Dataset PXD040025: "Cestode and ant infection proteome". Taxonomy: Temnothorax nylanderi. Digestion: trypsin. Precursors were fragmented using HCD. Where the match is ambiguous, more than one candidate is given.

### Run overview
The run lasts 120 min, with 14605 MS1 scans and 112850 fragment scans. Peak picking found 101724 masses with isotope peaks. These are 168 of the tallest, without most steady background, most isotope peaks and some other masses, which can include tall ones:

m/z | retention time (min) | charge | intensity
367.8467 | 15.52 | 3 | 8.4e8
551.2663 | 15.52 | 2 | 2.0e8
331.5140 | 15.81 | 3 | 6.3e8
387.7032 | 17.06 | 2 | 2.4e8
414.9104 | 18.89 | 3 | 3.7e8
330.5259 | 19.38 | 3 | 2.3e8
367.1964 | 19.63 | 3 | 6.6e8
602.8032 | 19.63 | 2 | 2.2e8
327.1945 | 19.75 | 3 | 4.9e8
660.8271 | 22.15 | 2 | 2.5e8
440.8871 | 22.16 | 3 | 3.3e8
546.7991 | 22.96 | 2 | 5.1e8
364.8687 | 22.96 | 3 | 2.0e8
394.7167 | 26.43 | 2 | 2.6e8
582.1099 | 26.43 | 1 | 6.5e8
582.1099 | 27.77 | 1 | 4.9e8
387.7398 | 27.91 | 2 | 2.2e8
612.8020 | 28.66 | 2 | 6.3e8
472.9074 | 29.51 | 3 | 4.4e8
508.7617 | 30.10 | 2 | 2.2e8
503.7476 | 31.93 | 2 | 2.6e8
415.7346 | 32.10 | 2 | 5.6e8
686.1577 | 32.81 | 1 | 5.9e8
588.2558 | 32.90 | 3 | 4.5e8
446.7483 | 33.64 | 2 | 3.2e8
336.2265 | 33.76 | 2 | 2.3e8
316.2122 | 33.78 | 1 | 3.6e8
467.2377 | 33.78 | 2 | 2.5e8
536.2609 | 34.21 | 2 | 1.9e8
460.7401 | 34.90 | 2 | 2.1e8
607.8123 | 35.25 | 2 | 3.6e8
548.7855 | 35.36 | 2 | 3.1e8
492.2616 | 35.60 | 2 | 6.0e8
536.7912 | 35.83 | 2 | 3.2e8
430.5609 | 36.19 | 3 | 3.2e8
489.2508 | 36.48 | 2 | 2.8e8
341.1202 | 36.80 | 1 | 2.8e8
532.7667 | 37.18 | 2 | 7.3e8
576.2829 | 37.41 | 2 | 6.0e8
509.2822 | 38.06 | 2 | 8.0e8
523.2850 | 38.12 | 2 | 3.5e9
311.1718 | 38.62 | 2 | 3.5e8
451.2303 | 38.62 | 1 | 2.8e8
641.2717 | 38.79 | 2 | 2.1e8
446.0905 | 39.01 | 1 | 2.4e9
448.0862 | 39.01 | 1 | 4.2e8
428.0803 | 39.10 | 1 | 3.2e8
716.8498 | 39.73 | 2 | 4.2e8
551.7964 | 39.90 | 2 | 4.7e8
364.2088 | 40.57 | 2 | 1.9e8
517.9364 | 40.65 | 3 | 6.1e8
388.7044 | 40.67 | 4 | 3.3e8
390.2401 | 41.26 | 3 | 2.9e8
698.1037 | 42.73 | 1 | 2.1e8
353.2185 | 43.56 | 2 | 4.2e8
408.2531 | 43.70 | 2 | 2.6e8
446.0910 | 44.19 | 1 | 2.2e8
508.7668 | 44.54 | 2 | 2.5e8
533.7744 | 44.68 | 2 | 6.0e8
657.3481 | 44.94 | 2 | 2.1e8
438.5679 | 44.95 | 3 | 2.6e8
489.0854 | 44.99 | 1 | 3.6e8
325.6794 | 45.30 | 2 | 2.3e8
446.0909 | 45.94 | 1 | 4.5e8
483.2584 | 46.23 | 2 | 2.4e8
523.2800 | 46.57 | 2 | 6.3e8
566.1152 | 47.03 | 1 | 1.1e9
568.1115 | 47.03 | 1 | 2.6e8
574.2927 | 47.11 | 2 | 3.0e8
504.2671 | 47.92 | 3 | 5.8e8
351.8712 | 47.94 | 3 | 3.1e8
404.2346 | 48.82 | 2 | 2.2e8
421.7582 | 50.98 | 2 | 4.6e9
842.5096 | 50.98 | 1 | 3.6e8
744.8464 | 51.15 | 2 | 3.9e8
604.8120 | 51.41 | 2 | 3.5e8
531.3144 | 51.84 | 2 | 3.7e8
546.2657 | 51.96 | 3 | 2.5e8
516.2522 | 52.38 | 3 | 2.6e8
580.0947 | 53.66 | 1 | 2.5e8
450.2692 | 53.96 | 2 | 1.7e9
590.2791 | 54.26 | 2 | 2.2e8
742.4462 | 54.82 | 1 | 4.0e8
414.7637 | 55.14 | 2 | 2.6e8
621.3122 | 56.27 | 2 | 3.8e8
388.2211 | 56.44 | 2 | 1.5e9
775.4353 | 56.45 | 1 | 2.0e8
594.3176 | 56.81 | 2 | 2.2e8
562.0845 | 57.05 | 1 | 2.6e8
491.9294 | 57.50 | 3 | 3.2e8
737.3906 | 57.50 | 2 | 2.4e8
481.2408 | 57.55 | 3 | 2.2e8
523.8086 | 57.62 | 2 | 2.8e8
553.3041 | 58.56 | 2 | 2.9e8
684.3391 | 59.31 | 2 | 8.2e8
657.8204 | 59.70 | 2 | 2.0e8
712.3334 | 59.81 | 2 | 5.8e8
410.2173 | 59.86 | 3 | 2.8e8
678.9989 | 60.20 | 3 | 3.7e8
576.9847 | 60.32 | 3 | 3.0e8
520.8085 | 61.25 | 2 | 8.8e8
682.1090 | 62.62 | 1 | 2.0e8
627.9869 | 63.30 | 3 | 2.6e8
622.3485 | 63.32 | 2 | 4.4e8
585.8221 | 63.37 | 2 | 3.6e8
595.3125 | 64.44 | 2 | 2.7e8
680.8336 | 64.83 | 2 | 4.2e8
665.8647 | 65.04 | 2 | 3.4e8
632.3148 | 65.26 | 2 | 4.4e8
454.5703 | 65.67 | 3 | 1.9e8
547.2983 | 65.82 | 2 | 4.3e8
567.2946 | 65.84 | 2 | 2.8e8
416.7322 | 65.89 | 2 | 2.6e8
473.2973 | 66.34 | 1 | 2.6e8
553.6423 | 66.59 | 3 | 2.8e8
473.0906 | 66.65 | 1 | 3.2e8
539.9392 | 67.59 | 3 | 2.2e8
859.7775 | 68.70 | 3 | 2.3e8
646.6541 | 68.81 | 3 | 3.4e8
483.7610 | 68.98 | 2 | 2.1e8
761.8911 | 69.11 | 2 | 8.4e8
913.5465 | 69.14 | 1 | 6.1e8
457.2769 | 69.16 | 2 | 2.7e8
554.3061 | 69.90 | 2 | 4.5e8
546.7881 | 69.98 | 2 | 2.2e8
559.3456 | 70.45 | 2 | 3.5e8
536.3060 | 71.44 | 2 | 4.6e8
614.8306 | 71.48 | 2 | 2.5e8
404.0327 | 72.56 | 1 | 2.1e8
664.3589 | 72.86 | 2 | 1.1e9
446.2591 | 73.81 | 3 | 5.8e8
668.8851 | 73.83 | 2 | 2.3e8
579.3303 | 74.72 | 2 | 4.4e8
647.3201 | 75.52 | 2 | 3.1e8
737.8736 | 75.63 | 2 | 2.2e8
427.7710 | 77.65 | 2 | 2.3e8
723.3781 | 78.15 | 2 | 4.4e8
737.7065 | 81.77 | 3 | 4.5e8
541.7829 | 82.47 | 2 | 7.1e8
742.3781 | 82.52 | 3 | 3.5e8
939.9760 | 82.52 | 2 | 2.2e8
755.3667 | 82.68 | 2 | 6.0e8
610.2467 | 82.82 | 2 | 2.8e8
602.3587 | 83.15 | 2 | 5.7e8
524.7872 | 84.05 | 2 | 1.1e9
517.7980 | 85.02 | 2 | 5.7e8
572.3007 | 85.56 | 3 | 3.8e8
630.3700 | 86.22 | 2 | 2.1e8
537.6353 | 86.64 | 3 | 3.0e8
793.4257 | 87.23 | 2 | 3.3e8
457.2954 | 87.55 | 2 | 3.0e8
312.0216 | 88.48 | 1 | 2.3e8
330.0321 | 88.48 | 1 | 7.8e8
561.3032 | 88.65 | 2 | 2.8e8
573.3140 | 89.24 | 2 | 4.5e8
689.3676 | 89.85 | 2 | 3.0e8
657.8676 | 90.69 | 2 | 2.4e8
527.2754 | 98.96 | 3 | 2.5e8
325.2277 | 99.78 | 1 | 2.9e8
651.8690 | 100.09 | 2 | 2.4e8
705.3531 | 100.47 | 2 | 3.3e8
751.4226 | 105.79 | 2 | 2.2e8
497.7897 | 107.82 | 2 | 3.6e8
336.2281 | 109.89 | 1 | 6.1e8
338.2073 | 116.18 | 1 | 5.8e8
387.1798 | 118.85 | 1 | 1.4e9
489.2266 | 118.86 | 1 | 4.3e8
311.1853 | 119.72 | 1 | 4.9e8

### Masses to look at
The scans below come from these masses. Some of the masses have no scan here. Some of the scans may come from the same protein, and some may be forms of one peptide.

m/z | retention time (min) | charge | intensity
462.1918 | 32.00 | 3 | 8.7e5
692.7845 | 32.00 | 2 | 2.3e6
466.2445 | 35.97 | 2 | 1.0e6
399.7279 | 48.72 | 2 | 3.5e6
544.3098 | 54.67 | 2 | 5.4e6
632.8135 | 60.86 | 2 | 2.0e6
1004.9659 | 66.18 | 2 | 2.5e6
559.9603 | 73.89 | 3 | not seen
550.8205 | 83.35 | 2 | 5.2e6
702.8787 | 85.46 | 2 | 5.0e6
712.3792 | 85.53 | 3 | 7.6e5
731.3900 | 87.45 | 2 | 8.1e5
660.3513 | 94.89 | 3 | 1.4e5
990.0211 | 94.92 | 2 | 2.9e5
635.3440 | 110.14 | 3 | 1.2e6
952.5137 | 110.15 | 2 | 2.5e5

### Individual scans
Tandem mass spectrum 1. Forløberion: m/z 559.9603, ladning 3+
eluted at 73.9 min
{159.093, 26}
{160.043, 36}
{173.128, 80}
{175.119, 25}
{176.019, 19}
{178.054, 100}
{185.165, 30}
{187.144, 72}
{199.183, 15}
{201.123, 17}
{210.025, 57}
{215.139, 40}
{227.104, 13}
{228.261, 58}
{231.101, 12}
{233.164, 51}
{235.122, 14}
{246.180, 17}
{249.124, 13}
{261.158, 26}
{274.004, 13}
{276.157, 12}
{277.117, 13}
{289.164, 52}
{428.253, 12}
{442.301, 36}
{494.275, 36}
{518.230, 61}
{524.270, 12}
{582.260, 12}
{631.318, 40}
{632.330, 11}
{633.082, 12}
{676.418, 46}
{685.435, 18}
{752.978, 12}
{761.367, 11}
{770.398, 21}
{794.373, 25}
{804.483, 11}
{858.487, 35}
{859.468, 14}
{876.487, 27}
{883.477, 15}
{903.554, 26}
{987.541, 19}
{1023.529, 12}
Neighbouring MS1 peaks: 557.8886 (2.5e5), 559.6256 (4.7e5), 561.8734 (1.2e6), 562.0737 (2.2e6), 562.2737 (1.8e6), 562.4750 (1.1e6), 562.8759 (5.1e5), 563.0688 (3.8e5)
Peak assignments:
ion	m/z
y1 +R	175.12
y2 +N	289.16
y4 +ND	518.23
y5 +L	631.32
y6 +Y	794.37
b7	770.40
b8 +L	883.48
Proposed sequence: GLNKLEDLYLNDNR as its M+1 isotope - probable

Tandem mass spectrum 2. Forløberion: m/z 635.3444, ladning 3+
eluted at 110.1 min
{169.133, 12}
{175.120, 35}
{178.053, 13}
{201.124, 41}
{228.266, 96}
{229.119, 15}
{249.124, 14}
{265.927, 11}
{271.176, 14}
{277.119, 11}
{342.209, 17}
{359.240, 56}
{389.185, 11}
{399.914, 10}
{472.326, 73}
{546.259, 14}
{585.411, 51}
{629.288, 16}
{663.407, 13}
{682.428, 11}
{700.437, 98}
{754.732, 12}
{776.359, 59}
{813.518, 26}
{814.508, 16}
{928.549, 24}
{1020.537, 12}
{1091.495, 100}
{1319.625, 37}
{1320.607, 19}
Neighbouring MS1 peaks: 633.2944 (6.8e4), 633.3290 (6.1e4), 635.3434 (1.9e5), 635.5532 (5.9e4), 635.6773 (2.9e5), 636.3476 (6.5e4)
Peak assignments:
ion	m/z
y1 +R	175.12
y3 +AI	359.24
y4 +L	472.33
y5 +L	585.41
y6 +D	700.44
y7 +L	813.52
y8 +D	928.55
b2 +FE	277.12
b6	776.36
b9 +LSD	1091.50
b9++	546.26
b11 +LD	1319.63
y2-NH3	271.18
y3-NH3	342.21
y6-H2O	682.43
a2	249.12
int. LS	201.12
int. LD	229.12
Proposed sequence: FEDRLDLSDLDLLAIR - confident

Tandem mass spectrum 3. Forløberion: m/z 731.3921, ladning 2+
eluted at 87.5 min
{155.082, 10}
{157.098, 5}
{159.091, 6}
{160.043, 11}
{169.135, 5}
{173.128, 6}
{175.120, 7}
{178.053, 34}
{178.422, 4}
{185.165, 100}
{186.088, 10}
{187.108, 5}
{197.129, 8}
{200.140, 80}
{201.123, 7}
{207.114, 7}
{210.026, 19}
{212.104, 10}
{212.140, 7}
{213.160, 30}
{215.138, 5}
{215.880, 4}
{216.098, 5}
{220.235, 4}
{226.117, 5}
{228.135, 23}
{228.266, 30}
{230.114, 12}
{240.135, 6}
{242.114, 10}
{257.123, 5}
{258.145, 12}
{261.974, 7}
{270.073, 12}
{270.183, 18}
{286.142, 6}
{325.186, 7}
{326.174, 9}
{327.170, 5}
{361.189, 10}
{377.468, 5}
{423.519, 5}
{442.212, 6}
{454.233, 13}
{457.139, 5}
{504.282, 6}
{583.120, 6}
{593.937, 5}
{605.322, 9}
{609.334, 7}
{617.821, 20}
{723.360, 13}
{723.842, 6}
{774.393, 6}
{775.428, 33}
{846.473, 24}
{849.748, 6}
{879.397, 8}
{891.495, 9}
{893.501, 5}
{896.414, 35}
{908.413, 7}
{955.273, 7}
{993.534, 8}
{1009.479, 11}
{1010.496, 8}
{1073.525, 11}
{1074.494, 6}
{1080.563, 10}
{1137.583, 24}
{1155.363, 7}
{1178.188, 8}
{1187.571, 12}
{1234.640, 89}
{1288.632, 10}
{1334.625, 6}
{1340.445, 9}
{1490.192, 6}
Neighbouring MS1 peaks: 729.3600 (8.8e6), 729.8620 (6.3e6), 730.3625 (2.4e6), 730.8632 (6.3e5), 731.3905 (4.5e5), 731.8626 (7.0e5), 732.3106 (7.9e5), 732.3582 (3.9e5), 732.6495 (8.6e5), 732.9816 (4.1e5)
Peak assignments:
ion	m/z
y1 +R	175.12
y4 +ELS	504.28
y5 +T	605.32
y7 +GL	775.43
y8 +A	846.47
y9 +F	993.53
y10 +S	1080.56
y11 +G	1137.58
y12 +P	1234.64
y12++	617.82
b1 +(+57.02)-V	157.10
b2 +A	228.14
b3 +P	325.19
y13-NH3	1288.63
a2	200.14
int. APG	226.12
int. PGS	242.11
Proposed sequence: (+57.02)-VAPGSFAGLTELSR - probable

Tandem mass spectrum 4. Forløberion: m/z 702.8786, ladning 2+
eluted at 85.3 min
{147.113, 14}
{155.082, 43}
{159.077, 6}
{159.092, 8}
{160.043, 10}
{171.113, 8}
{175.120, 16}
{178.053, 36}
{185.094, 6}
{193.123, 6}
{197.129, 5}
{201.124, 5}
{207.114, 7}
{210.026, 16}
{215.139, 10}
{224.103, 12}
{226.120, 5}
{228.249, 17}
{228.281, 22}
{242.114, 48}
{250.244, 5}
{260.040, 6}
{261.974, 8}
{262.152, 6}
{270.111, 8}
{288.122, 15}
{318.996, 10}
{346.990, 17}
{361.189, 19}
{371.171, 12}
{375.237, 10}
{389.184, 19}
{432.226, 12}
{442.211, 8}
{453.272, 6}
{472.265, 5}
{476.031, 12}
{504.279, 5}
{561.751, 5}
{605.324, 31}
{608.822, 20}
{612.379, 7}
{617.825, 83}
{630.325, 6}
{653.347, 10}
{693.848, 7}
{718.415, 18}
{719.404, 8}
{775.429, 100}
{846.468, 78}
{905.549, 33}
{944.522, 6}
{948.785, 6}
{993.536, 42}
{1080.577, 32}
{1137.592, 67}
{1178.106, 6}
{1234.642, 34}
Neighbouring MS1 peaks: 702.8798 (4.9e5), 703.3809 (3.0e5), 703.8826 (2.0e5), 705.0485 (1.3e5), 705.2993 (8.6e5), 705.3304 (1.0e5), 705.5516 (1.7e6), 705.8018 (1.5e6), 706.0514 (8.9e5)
Compared with scan 3, this peptide measures about 57.03 Da lighter. Recurring here: that scan's y5, y7, y8, y9, y10, y11, y12 and y12++. Moved by the same mass: scan 3's b2 to 171.11.
Peak assignments:
ion	m/z
y1 +R	175.12
y2 +S	262.15
y3 +L	375.24
y4 +E	504.28
y5 +T	605.32
y6 +L	718.42
y7 +G	775.43
y8 +A	846.47
y9 +F	993.54
y10 +S	1080.58
y11 +G	1137.59
y12 +P	1234.64
y12++	617.83
y13++ +A	653.35
b2 +VA	171.11
b7	630.33
y12-H2O++	608.82
int. PG	155.08
int. LT-H2O	197.13
int. LS	201.12
int. LT	215.14
int. PGS-H2O	224.10
int. APG	226.12
int. PGS	242.11
int. PGSF	389.18
Proposed sequence: VAPGSFAGLTELSR - confident

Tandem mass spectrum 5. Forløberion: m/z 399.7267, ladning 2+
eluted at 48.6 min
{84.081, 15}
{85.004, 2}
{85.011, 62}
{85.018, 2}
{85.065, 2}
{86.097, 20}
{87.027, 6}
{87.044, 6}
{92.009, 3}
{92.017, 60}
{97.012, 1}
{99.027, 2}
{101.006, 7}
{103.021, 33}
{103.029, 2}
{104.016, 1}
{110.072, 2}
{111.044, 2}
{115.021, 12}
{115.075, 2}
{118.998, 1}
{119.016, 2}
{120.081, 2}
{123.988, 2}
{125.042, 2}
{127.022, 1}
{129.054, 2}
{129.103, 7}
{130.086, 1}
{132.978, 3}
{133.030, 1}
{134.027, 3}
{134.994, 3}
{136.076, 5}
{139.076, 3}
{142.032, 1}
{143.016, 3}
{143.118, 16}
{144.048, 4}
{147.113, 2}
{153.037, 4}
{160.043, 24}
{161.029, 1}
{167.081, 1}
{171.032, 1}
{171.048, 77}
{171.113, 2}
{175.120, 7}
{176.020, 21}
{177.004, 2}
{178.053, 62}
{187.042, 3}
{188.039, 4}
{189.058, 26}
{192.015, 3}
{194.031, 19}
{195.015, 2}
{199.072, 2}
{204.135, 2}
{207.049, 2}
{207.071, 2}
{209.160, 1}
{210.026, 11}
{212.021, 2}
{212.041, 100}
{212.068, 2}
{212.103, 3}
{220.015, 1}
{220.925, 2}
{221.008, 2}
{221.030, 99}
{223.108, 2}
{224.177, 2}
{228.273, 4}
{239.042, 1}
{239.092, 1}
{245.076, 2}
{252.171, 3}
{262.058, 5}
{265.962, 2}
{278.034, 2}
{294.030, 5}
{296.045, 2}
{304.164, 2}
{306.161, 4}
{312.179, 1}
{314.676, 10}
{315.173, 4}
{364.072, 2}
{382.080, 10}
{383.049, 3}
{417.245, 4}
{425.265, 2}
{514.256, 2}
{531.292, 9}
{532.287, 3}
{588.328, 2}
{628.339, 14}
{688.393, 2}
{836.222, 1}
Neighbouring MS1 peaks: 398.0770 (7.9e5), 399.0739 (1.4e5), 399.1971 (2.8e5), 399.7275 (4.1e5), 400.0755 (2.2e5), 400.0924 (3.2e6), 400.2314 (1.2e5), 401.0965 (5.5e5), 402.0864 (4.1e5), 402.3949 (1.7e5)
Peak assignments:
ion	m/z
y1 +R	175.12
y2 +E	304.16
y3 +L	417.25
y4 +N	531.29
y5 +P	628.34
y5++	314.68
b2 +GL	171.11
y4-NH3	514.26
y5-NH3++	306.16
a2	143.12
immonium L/I	86.10
Proposed sequence: GLPNLER - likely

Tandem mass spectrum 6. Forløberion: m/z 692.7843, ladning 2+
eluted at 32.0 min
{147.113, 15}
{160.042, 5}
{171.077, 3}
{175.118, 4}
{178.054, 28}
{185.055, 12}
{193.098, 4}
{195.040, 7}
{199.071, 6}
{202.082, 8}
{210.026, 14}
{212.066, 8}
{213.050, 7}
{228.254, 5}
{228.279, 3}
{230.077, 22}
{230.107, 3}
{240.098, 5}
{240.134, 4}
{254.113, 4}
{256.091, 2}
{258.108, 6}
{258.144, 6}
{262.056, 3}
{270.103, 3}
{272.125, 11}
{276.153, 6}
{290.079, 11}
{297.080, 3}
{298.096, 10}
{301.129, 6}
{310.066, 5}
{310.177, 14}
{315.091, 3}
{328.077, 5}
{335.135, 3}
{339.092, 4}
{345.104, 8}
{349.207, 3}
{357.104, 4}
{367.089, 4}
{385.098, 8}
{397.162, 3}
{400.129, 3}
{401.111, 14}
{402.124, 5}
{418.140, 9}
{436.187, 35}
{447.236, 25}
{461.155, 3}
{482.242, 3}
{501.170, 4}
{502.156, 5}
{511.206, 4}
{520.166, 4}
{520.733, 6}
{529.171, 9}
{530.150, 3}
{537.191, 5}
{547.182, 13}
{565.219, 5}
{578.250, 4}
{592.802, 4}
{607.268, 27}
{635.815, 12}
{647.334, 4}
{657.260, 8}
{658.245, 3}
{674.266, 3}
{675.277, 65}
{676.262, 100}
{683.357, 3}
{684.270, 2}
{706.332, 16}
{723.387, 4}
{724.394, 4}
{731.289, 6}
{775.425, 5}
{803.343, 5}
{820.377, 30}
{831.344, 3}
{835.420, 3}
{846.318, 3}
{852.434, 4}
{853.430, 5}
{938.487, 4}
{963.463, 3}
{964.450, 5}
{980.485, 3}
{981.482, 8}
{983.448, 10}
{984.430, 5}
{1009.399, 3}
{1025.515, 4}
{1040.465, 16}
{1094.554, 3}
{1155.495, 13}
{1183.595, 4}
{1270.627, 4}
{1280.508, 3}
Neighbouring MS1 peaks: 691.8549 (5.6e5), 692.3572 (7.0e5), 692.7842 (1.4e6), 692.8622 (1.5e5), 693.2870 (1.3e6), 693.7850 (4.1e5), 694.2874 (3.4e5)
Peak assignments:
ion	m/z
y1 +K	147.11
y2 +Y	310.18
y3 +H	447.24
y4 +C(+57.02)	607.27
y5 +V	706.33
y6 +N	820.38
y7 +Y	983.45
y8 +G	1040.47
y8++	520.73
y9 +D	1155.50
y9++	578.25
b2 +DN	230.08
b3 +D	345.10
b4 +G	402.12
y6-NH3	803.34
b2-H2O	212.07
b2-NH3	213.05
b3-NH3	328.08
b4-NH3	385.10
b5-H2O	547.18
a2	202.08
p-NH3++	684.27
int. GYN	335.14
int. VC(+57.02)H	397.16
int. NVC(+57.02)H	511.21
Proposed sequence: DNDGYNVC(+57.02)HYK - confident

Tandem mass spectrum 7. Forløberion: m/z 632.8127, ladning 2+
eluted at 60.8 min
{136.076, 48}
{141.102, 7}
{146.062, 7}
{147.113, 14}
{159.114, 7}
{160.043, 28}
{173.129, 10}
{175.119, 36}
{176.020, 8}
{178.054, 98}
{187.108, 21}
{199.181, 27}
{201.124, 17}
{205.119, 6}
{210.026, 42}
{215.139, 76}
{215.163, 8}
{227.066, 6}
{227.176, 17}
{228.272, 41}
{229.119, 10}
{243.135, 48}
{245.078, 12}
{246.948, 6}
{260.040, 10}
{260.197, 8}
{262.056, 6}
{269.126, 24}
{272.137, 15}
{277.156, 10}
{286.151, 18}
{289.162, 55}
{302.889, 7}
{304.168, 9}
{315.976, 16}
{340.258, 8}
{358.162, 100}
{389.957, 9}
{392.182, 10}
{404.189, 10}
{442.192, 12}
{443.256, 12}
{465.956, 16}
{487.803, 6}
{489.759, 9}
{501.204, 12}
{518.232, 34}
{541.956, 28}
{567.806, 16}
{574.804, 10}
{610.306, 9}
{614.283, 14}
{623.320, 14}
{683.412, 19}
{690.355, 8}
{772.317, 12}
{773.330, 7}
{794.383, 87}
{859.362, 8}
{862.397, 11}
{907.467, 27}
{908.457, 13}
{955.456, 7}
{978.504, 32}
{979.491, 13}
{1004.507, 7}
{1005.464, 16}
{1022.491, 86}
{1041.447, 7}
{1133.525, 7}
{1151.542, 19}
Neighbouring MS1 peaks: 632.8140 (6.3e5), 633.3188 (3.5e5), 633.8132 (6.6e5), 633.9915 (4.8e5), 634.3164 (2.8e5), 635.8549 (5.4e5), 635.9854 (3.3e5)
Peak assignments:
ion	m/z
y1 +R	175.12
y2 +N	289.16
y3 +D	404.19
y4 +N	518.23
y6 +YL	794.38
y7 +L	907.47
y8 +D	1022.49
y9 +E	1151.54
b2 +LE	243.14
b3 +D	358.16
y2-NH3	272.14
y4-NH3	501.20
y5-NH3	614.28
y8-NH3	1005.46
y9-H2O	1133.53
a2	215.14
int. DL-CO	201.12
int. ED-H2O	227.07
int. DL	229.12
int. ED	245.08
int. LY	277.16
int. DLY	392.18
immonium Y	136.08
Proposed sequence: LEDLYLNDNR - confident

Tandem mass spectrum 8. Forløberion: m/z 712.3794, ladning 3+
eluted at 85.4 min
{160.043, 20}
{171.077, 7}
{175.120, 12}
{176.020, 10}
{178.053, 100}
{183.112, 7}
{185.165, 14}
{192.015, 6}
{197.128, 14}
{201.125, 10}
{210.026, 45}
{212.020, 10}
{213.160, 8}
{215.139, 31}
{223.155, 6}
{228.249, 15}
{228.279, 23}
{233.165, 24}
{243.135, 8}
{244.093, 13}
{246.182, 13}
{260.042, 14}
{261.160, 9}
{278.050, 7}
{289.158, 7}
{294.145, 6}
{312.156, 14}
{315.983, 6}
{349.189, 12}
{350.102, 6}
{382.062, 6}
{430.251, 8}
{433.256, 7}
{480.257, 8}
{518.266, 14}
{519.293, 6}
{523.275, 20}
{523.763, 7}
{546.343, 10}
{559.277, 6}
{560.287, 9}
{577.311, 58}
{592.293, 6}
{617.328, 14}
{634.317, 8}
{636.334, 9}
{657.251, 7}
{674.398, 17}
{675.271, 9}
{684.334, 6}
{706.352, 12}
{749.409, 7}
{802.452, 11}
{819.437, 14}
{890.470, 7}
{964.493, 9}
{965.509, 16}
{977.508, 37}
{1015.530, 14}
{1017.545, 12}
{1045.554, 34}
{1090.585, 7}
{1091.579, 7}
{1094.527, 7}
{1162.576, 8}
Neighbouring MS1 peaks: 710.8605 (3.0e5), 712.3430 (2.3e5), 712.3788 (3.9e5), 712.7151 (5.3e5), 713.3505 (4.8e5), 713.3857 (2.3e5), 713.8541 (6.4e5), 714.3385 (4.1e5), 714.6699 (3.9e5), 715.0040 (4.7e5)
Peak assignments:
ion	m/z
y1 +R	175.12
y4 +GTF	480.26
y5 +P	577.31
y5++	289.16
y6 +E	706.35
y7 +L	819.44
y8 +A	890.47
y9 +S	977.51
y10 +I	1090.59
b3 +RLY	433.26
b4 +L	546.34
b5 +Q	674.40
b6 +Q	802.45
b8 +NE	1045.55
b8++	523.28
y5-NH3	560.29
a8	1017.55
y10 M+1	1091.58
Proposed sequence: RLYLQQNEISALEPGTFR - confident

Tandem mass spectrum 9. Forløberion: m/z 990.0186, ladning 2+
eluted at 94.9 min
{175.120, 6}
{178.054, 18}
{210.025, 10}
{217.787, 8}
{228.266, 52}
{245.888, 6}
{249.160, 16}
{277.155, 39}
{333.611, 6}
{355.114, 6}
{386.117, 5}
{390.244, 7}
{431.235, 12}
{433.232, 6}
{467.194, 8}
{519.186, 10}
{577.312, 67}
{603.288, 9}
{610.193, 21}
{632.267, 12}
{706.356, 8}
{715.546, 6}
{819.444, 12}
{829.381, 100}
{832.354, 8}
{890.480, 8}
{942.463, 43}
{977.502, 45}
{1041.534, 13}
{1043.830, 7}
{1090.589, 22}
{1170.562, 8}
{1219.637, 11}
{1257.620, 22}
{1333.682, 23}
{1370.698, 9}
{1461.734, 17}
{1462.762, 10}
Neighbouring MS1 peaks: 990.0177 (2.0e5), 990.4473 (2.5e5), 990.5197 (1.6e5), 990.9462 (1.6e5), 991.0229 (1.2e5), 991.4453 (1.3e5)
Compared with scan 8, this peptide measures about 156.09 Da lighter. Recurring here: that scan's y1, y5, y6, y7, y8, y9 and y10. Shifted by that mass: scan 8's b3 to 277.16 (b2 here), b4 to 390.24 (b3 here).
Peak assignments:
ion	m/z
y1 +R	175.12
y5	577.31
y6 +E	706.36
y7 +L	819.44
y8 +A	890.48
y9 +S	977.50
y10 +I	1090.59
y11 +E	1219.64
y12 +N	1333.68
y13 +Q	1461.73
b2 +LY	277.16
b3 +L	390.24
a2	249.16
Proposed sequence: LYLQQNEISALEPGTFR - confident

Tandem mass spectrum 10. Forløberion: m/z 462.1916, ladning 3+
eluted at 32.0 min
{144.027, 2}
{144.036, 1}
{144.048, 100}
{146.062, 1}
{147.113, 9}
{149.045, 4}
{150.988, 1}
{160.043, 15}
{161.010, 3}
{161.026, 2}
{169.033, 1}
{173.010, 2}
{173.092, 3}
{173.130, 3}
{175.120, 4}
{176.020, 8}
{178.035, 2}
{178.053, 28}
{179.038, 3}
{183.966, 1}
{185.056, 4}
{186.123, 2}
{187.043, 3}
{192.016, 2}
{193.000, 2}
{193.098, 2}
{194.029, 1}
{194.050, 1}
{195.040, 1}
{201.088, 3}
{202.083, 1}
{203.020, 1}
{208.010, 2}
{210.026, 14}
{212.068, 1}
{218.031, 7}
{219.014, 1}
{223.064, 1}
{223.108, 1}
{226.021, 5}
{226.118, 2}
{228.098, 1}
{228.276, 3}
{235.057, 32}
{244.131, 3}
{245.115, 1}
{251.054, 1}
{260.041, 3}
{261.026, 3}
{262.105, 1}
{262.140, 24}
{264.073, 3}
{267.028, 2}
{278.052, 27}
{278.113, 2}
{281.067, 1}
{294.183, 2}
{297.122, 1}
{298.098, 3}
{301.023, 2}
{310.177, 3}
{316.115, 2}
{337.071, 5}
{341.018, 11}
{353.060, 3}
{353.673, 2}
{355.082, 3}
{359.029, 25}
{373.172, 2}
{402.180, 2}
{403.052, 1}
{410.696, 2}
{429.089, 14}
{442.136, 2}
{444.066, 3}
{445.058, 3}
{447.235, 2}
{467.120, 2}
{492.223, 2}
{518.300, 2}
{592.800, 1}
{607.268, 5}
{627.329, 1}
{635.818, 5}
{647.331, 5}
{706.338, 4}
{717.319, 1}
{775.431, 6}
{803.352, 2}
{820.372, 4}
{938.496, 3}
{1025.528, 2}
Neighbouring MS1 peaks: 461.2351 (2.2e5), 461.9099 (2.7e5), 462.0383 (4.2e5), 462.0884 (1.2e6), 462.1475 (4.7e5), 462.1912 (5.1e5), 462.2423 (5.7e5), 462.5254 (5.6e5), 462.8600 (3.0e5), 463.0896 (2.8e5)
Same neutral mass as scan 6, in a different charge state and at about the same time. Shared peaks include that scan's y1, y2, y3, y4, y5 and y6.
Peak assignments:
ion	m/z
y1 +K	147.11
y2 +Y	310.18
y3 +H	447.24
y4 +C(+57.02)	607.27
y5 +V	706.34
y5++	353.67
y6 +N	820.37
y6++	410.70
y7++ +Y	492.22
y6-NH3	803.35
y6-NH3++	402.18
b2-H2O	212.07
a2	202.08
Proposed sequence: DNDGYNVC(+57.02)HYK - probable

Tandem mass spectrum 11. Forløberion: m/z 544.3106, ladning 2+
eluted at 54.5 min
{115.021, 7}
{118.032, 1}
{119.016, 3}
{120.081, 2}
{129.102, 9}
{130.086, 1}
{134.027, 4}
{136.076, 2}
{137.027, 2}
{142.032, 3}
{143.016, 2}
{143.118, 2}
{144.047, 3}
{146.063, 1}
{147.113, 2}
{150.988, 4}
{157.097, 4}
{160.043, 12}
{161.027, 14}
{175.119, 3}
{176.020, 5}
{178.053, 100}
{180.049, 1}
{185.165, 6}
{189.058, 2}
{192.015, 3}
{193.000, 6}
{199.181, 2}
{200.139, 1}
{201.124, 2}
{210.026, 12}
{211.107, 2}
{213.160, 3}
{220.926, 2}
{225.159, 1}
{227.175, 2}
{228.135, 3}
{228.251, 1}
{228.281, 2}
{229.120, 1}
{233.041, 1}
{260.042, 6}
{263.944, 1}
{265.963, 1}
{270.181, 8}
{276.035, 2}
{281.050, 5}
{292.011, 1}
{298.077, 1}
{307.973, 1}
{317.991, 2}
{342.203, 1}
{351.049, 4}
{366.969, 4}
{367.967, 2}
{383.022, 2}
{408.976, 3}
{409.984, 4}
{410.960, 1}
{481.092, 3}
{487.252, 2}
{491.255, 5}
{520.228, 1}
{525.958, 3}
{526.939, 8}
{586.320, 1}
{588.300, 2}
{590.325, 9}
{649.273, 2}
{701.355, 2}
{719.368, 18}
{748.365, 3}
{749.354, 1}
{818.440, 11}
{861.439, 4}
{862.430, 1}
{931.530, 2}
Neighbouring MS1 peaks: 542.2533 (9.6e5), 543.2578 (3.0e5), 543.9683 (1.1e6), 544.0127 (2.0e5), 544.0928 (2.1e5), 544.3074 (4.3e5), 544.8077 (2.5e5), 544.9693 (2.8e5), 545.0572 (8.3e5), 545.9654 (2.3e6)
Peak assignments:
ion	m/z
y1 +R	175.12
y4 +TQS	491.26
y5 +V	590.33
y6 +E	719.37
y7 +V	818.44
b2 +GV	157.10
b3 +L	270.18
y6-H2O	701.36
a2	129.10
Proposed sequence: GVLVEVTQSR - confident

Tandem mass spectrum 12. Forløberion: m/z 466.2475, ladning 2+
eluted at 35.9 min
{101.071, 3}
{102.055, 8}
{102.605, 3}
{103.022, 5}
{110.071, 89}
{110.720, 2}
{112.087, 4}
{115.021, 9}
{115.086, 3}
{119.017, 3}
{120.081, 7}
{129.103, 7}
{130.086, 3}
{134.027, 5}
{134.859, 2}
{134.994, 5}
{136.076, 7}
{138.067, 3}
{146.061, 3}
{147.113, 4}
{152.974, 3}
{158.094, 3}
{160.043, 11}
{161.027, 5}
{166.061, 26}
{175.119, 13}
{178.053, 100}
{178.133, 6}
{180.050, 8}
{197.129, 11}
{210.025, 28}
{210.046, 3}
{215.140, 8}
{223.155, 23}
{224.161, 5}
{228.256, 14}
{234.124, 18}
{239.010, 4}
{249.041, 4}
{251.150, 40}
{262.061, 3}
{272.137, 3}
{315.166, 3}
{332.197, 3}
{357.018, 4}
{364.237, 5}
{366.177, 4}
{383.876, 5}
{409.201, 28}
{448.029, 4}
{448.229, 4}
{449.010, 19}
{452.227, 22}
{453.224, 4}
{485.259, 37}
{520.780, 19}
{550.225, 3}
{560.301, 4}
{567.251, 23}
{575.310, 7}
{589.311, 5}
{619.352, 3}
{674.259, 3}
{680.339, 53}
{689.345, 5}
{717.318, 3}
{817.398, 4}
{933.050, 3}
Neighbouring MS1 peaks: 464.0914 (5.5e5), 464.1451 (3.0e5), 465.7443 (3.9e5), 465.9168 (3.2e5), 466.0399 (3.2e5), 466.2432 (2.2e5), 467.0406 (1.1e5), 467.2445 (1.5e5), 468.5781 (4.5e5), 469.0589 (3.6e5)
Peak assignments:
ion	m/z
y1 +R	175.12
y3 +YN	452.23
y4 +D	567.25
y5 +L	680.34
y6 +H	817.40
y6++	409.20
b2 +LH	251.15
b3 +L	364.24
y1-NH3	158.09
y2-NH3	272.14
y4-NH3	550.23
a2	223.16
int. HLD	366.18
immonium H	110.07
immonium R-NH3	112.09
immonium Y	136.08
Proposed sequence: LHLDYNR as its M+1 isotope - confident

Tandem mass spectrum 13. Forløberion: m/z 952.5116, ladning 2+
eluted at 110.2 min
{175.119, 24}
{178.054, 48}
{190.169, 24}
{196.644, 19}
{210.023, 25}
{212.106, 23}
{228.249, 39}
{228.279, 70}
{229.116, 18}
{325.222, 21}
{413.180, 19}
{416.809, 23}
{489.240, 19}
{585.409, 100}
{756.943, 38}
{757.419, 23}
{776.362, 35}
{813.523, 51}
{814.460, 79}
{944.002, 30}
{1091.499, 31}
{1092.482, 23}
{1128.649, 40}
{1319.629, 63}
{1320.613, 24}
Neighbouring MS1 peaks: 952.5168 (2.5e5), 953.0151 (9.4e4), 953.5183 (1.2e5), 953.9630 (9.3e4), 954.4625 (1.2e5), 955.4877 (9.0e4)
Same neutral mass as scan 2, at another charge and at about the same time. Shared peaks include that scan's b6, b9, b11, y1, y5 and y7.
Peak assignments:
ion	m/z
y1 +R	175.12
y5	585.41
y7 +LD	813.52
y10 +LSD	1128.65
y13++ +RLD	756.94
y14++ +D	814.46
b6	776.36
b9 +LSD	1091.50
b11 +LD	1319.63
p-NH3++	944.00
Proposed sequence: FEDRLDLSDLDLLAIR - probable

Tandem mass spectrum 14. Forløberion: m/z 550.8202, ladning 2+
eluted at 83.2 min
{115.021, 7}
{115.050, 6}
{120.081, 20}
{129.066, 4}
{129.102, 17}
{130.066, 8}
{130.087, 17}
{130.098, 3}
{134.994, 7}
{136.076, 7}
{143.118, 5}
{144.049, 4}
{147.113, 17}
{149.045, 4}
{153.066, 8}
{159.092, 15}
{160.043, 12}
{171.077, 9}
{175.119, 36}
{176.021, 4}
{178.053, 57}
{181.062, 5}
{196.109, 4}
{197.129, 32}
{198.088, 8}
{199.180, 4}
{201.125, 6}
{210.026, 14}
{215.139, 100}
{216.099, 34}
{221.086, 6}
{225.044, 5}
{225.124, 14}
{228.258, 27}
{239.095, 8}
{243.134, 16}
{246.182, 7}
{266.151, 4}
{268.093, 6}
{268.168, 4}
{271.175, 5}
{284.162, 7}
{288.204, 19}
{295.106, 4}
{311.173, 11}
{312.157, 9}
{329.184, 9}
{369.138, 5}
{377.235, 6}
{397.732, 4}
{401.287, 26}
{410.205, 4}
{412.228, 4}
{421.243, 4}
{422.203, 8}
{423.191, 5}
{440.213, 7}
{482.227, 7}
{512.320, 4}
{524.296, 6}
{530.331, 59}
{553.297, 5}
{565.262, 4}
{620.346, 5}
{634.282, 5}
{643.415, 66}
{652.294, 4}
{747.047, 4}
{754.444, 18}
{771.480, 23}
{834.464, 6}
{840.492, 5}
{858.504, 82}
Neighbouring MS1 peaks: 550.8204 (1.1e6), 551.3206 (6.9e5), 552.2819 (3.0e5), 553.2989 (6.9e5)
Peak assignments:
ion	m/z
y1 +R	175.12
y2 +L	288.20
y3 +L	401.29
y4 +E	530.33
y5 +L	643.42
y6 +Q	771.48
y7 +S	858.50
b2 +EL	243.13
y2-NH3	271.18
y4-H2O	512.32
y6-NH3	754.44
y6-H2O++	377.24
y7-H2O	840.49
y7-NH3++	421.24
b2-H2O	225.12
b3-H2O	312.16
b4-H2O	440.21
b5-H2O	553.30
a2	215.14
int. SQ-H2O	198.09
int. LS	201.13
int. SQ	216.10
int. LSQ-H2O	311.17
int. LSQ	329.18
Proposed sequence: ELSQLELLR - confident

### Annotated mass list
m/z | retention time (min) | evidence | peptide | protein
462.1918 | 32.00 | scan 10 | DNDGYNVC(+57.02)HYK | Leucine-rich repeat transmembrane neuronal protein 4-like (A0A6J1RFX9)
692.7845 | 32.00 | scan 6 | DNDGYNVC(+57.02)HYK | Leucine-rich repeat transmembrane neuronal protein 4-like (A0A6J1RFX9)
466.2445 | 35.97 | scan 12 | LHLDYNR as its M+1 isotope | Leucine-rich repeat transmembrane neuronal protein 4-like (A0A6J1RFX9)
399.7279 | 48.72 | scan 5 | GLPNLER (uncertain) | Leucine-rich repeat transmembrane neuronal protein 4-like (A0A6J1RFX9), if the peptide is right
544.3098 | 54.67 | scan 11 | GVLVEVTQSR | a variant or close relative of Leucine-rich repeat transmembrane neuronal protein 4-like (A0A6J1RFX9)
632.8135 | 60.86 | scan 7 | LEDLYLNDNR | Leucine-rich repeat transmembrane neuronal protein 4-like (A0A6J1RFX9)
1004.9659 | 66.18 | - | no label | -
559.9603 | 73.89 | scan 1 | GLNKLEDLYLNDNR as its M+1 isotope | Leucine-rich repeat transmembrane neuronal protein 4-like (A0A6J1RFX9)
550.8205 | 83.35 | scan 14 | ELSQLELLR | Leucine-rich repeat transmembrane neuronal protein 4-like (A0A6J1RFX9)
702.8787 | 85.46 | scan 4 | VAPGSFAGLTELSR | Leucine-rich repeat transmembrane neuronal protein 4-like (A0A6J1RFX9)
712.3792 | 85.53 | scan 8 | RLYLQQNEISALEPGTFR | Leucine-rich repeat transmembrane neuronal protein 4-like (A0A6J1RFX9)
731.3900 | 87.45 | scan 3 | (+57.02)-VAPGSFAGLTELSR | Leucine-rich repeat transmembrane neuronal protein 4-like (A0A6J1RFX9)
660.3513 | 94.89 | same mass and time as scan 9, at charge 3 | LYLQQNEISALEPGTFR | Leucine-rich repeat transmembrane neuronal protein 4-like (A0A6J1RFX9)
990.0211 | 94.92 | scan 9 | LYLQQNEISALEPGTFR | Leucine-rich repeat transmembrane neuronal protein 4-like (A0A6J1RFX9)
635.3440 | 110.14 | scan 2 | FEDRLDLSDLDLLAIR | Leucine-rich repeat transmembrane neuronal protein 4-like (A0A6J1RFX9)
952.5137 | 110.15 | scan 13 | FEDRLDLSDLDLLAIR | Leucine-rich repeat transmembrane neuronal protein 4-like (A0A6J1RFX9)

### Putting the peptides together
- Scans 1, 2, 3, 4, 6, 7, 8, 9, 10, 11, 12, 13 and 14: 10 peptides of Leucine-rich repeat transmembrane neuronal protein 4-like (LOC112468627, A0A6J1RFX9, Temnothorax curvispinosus) or of its close relatives. Scan 5 may belong here too.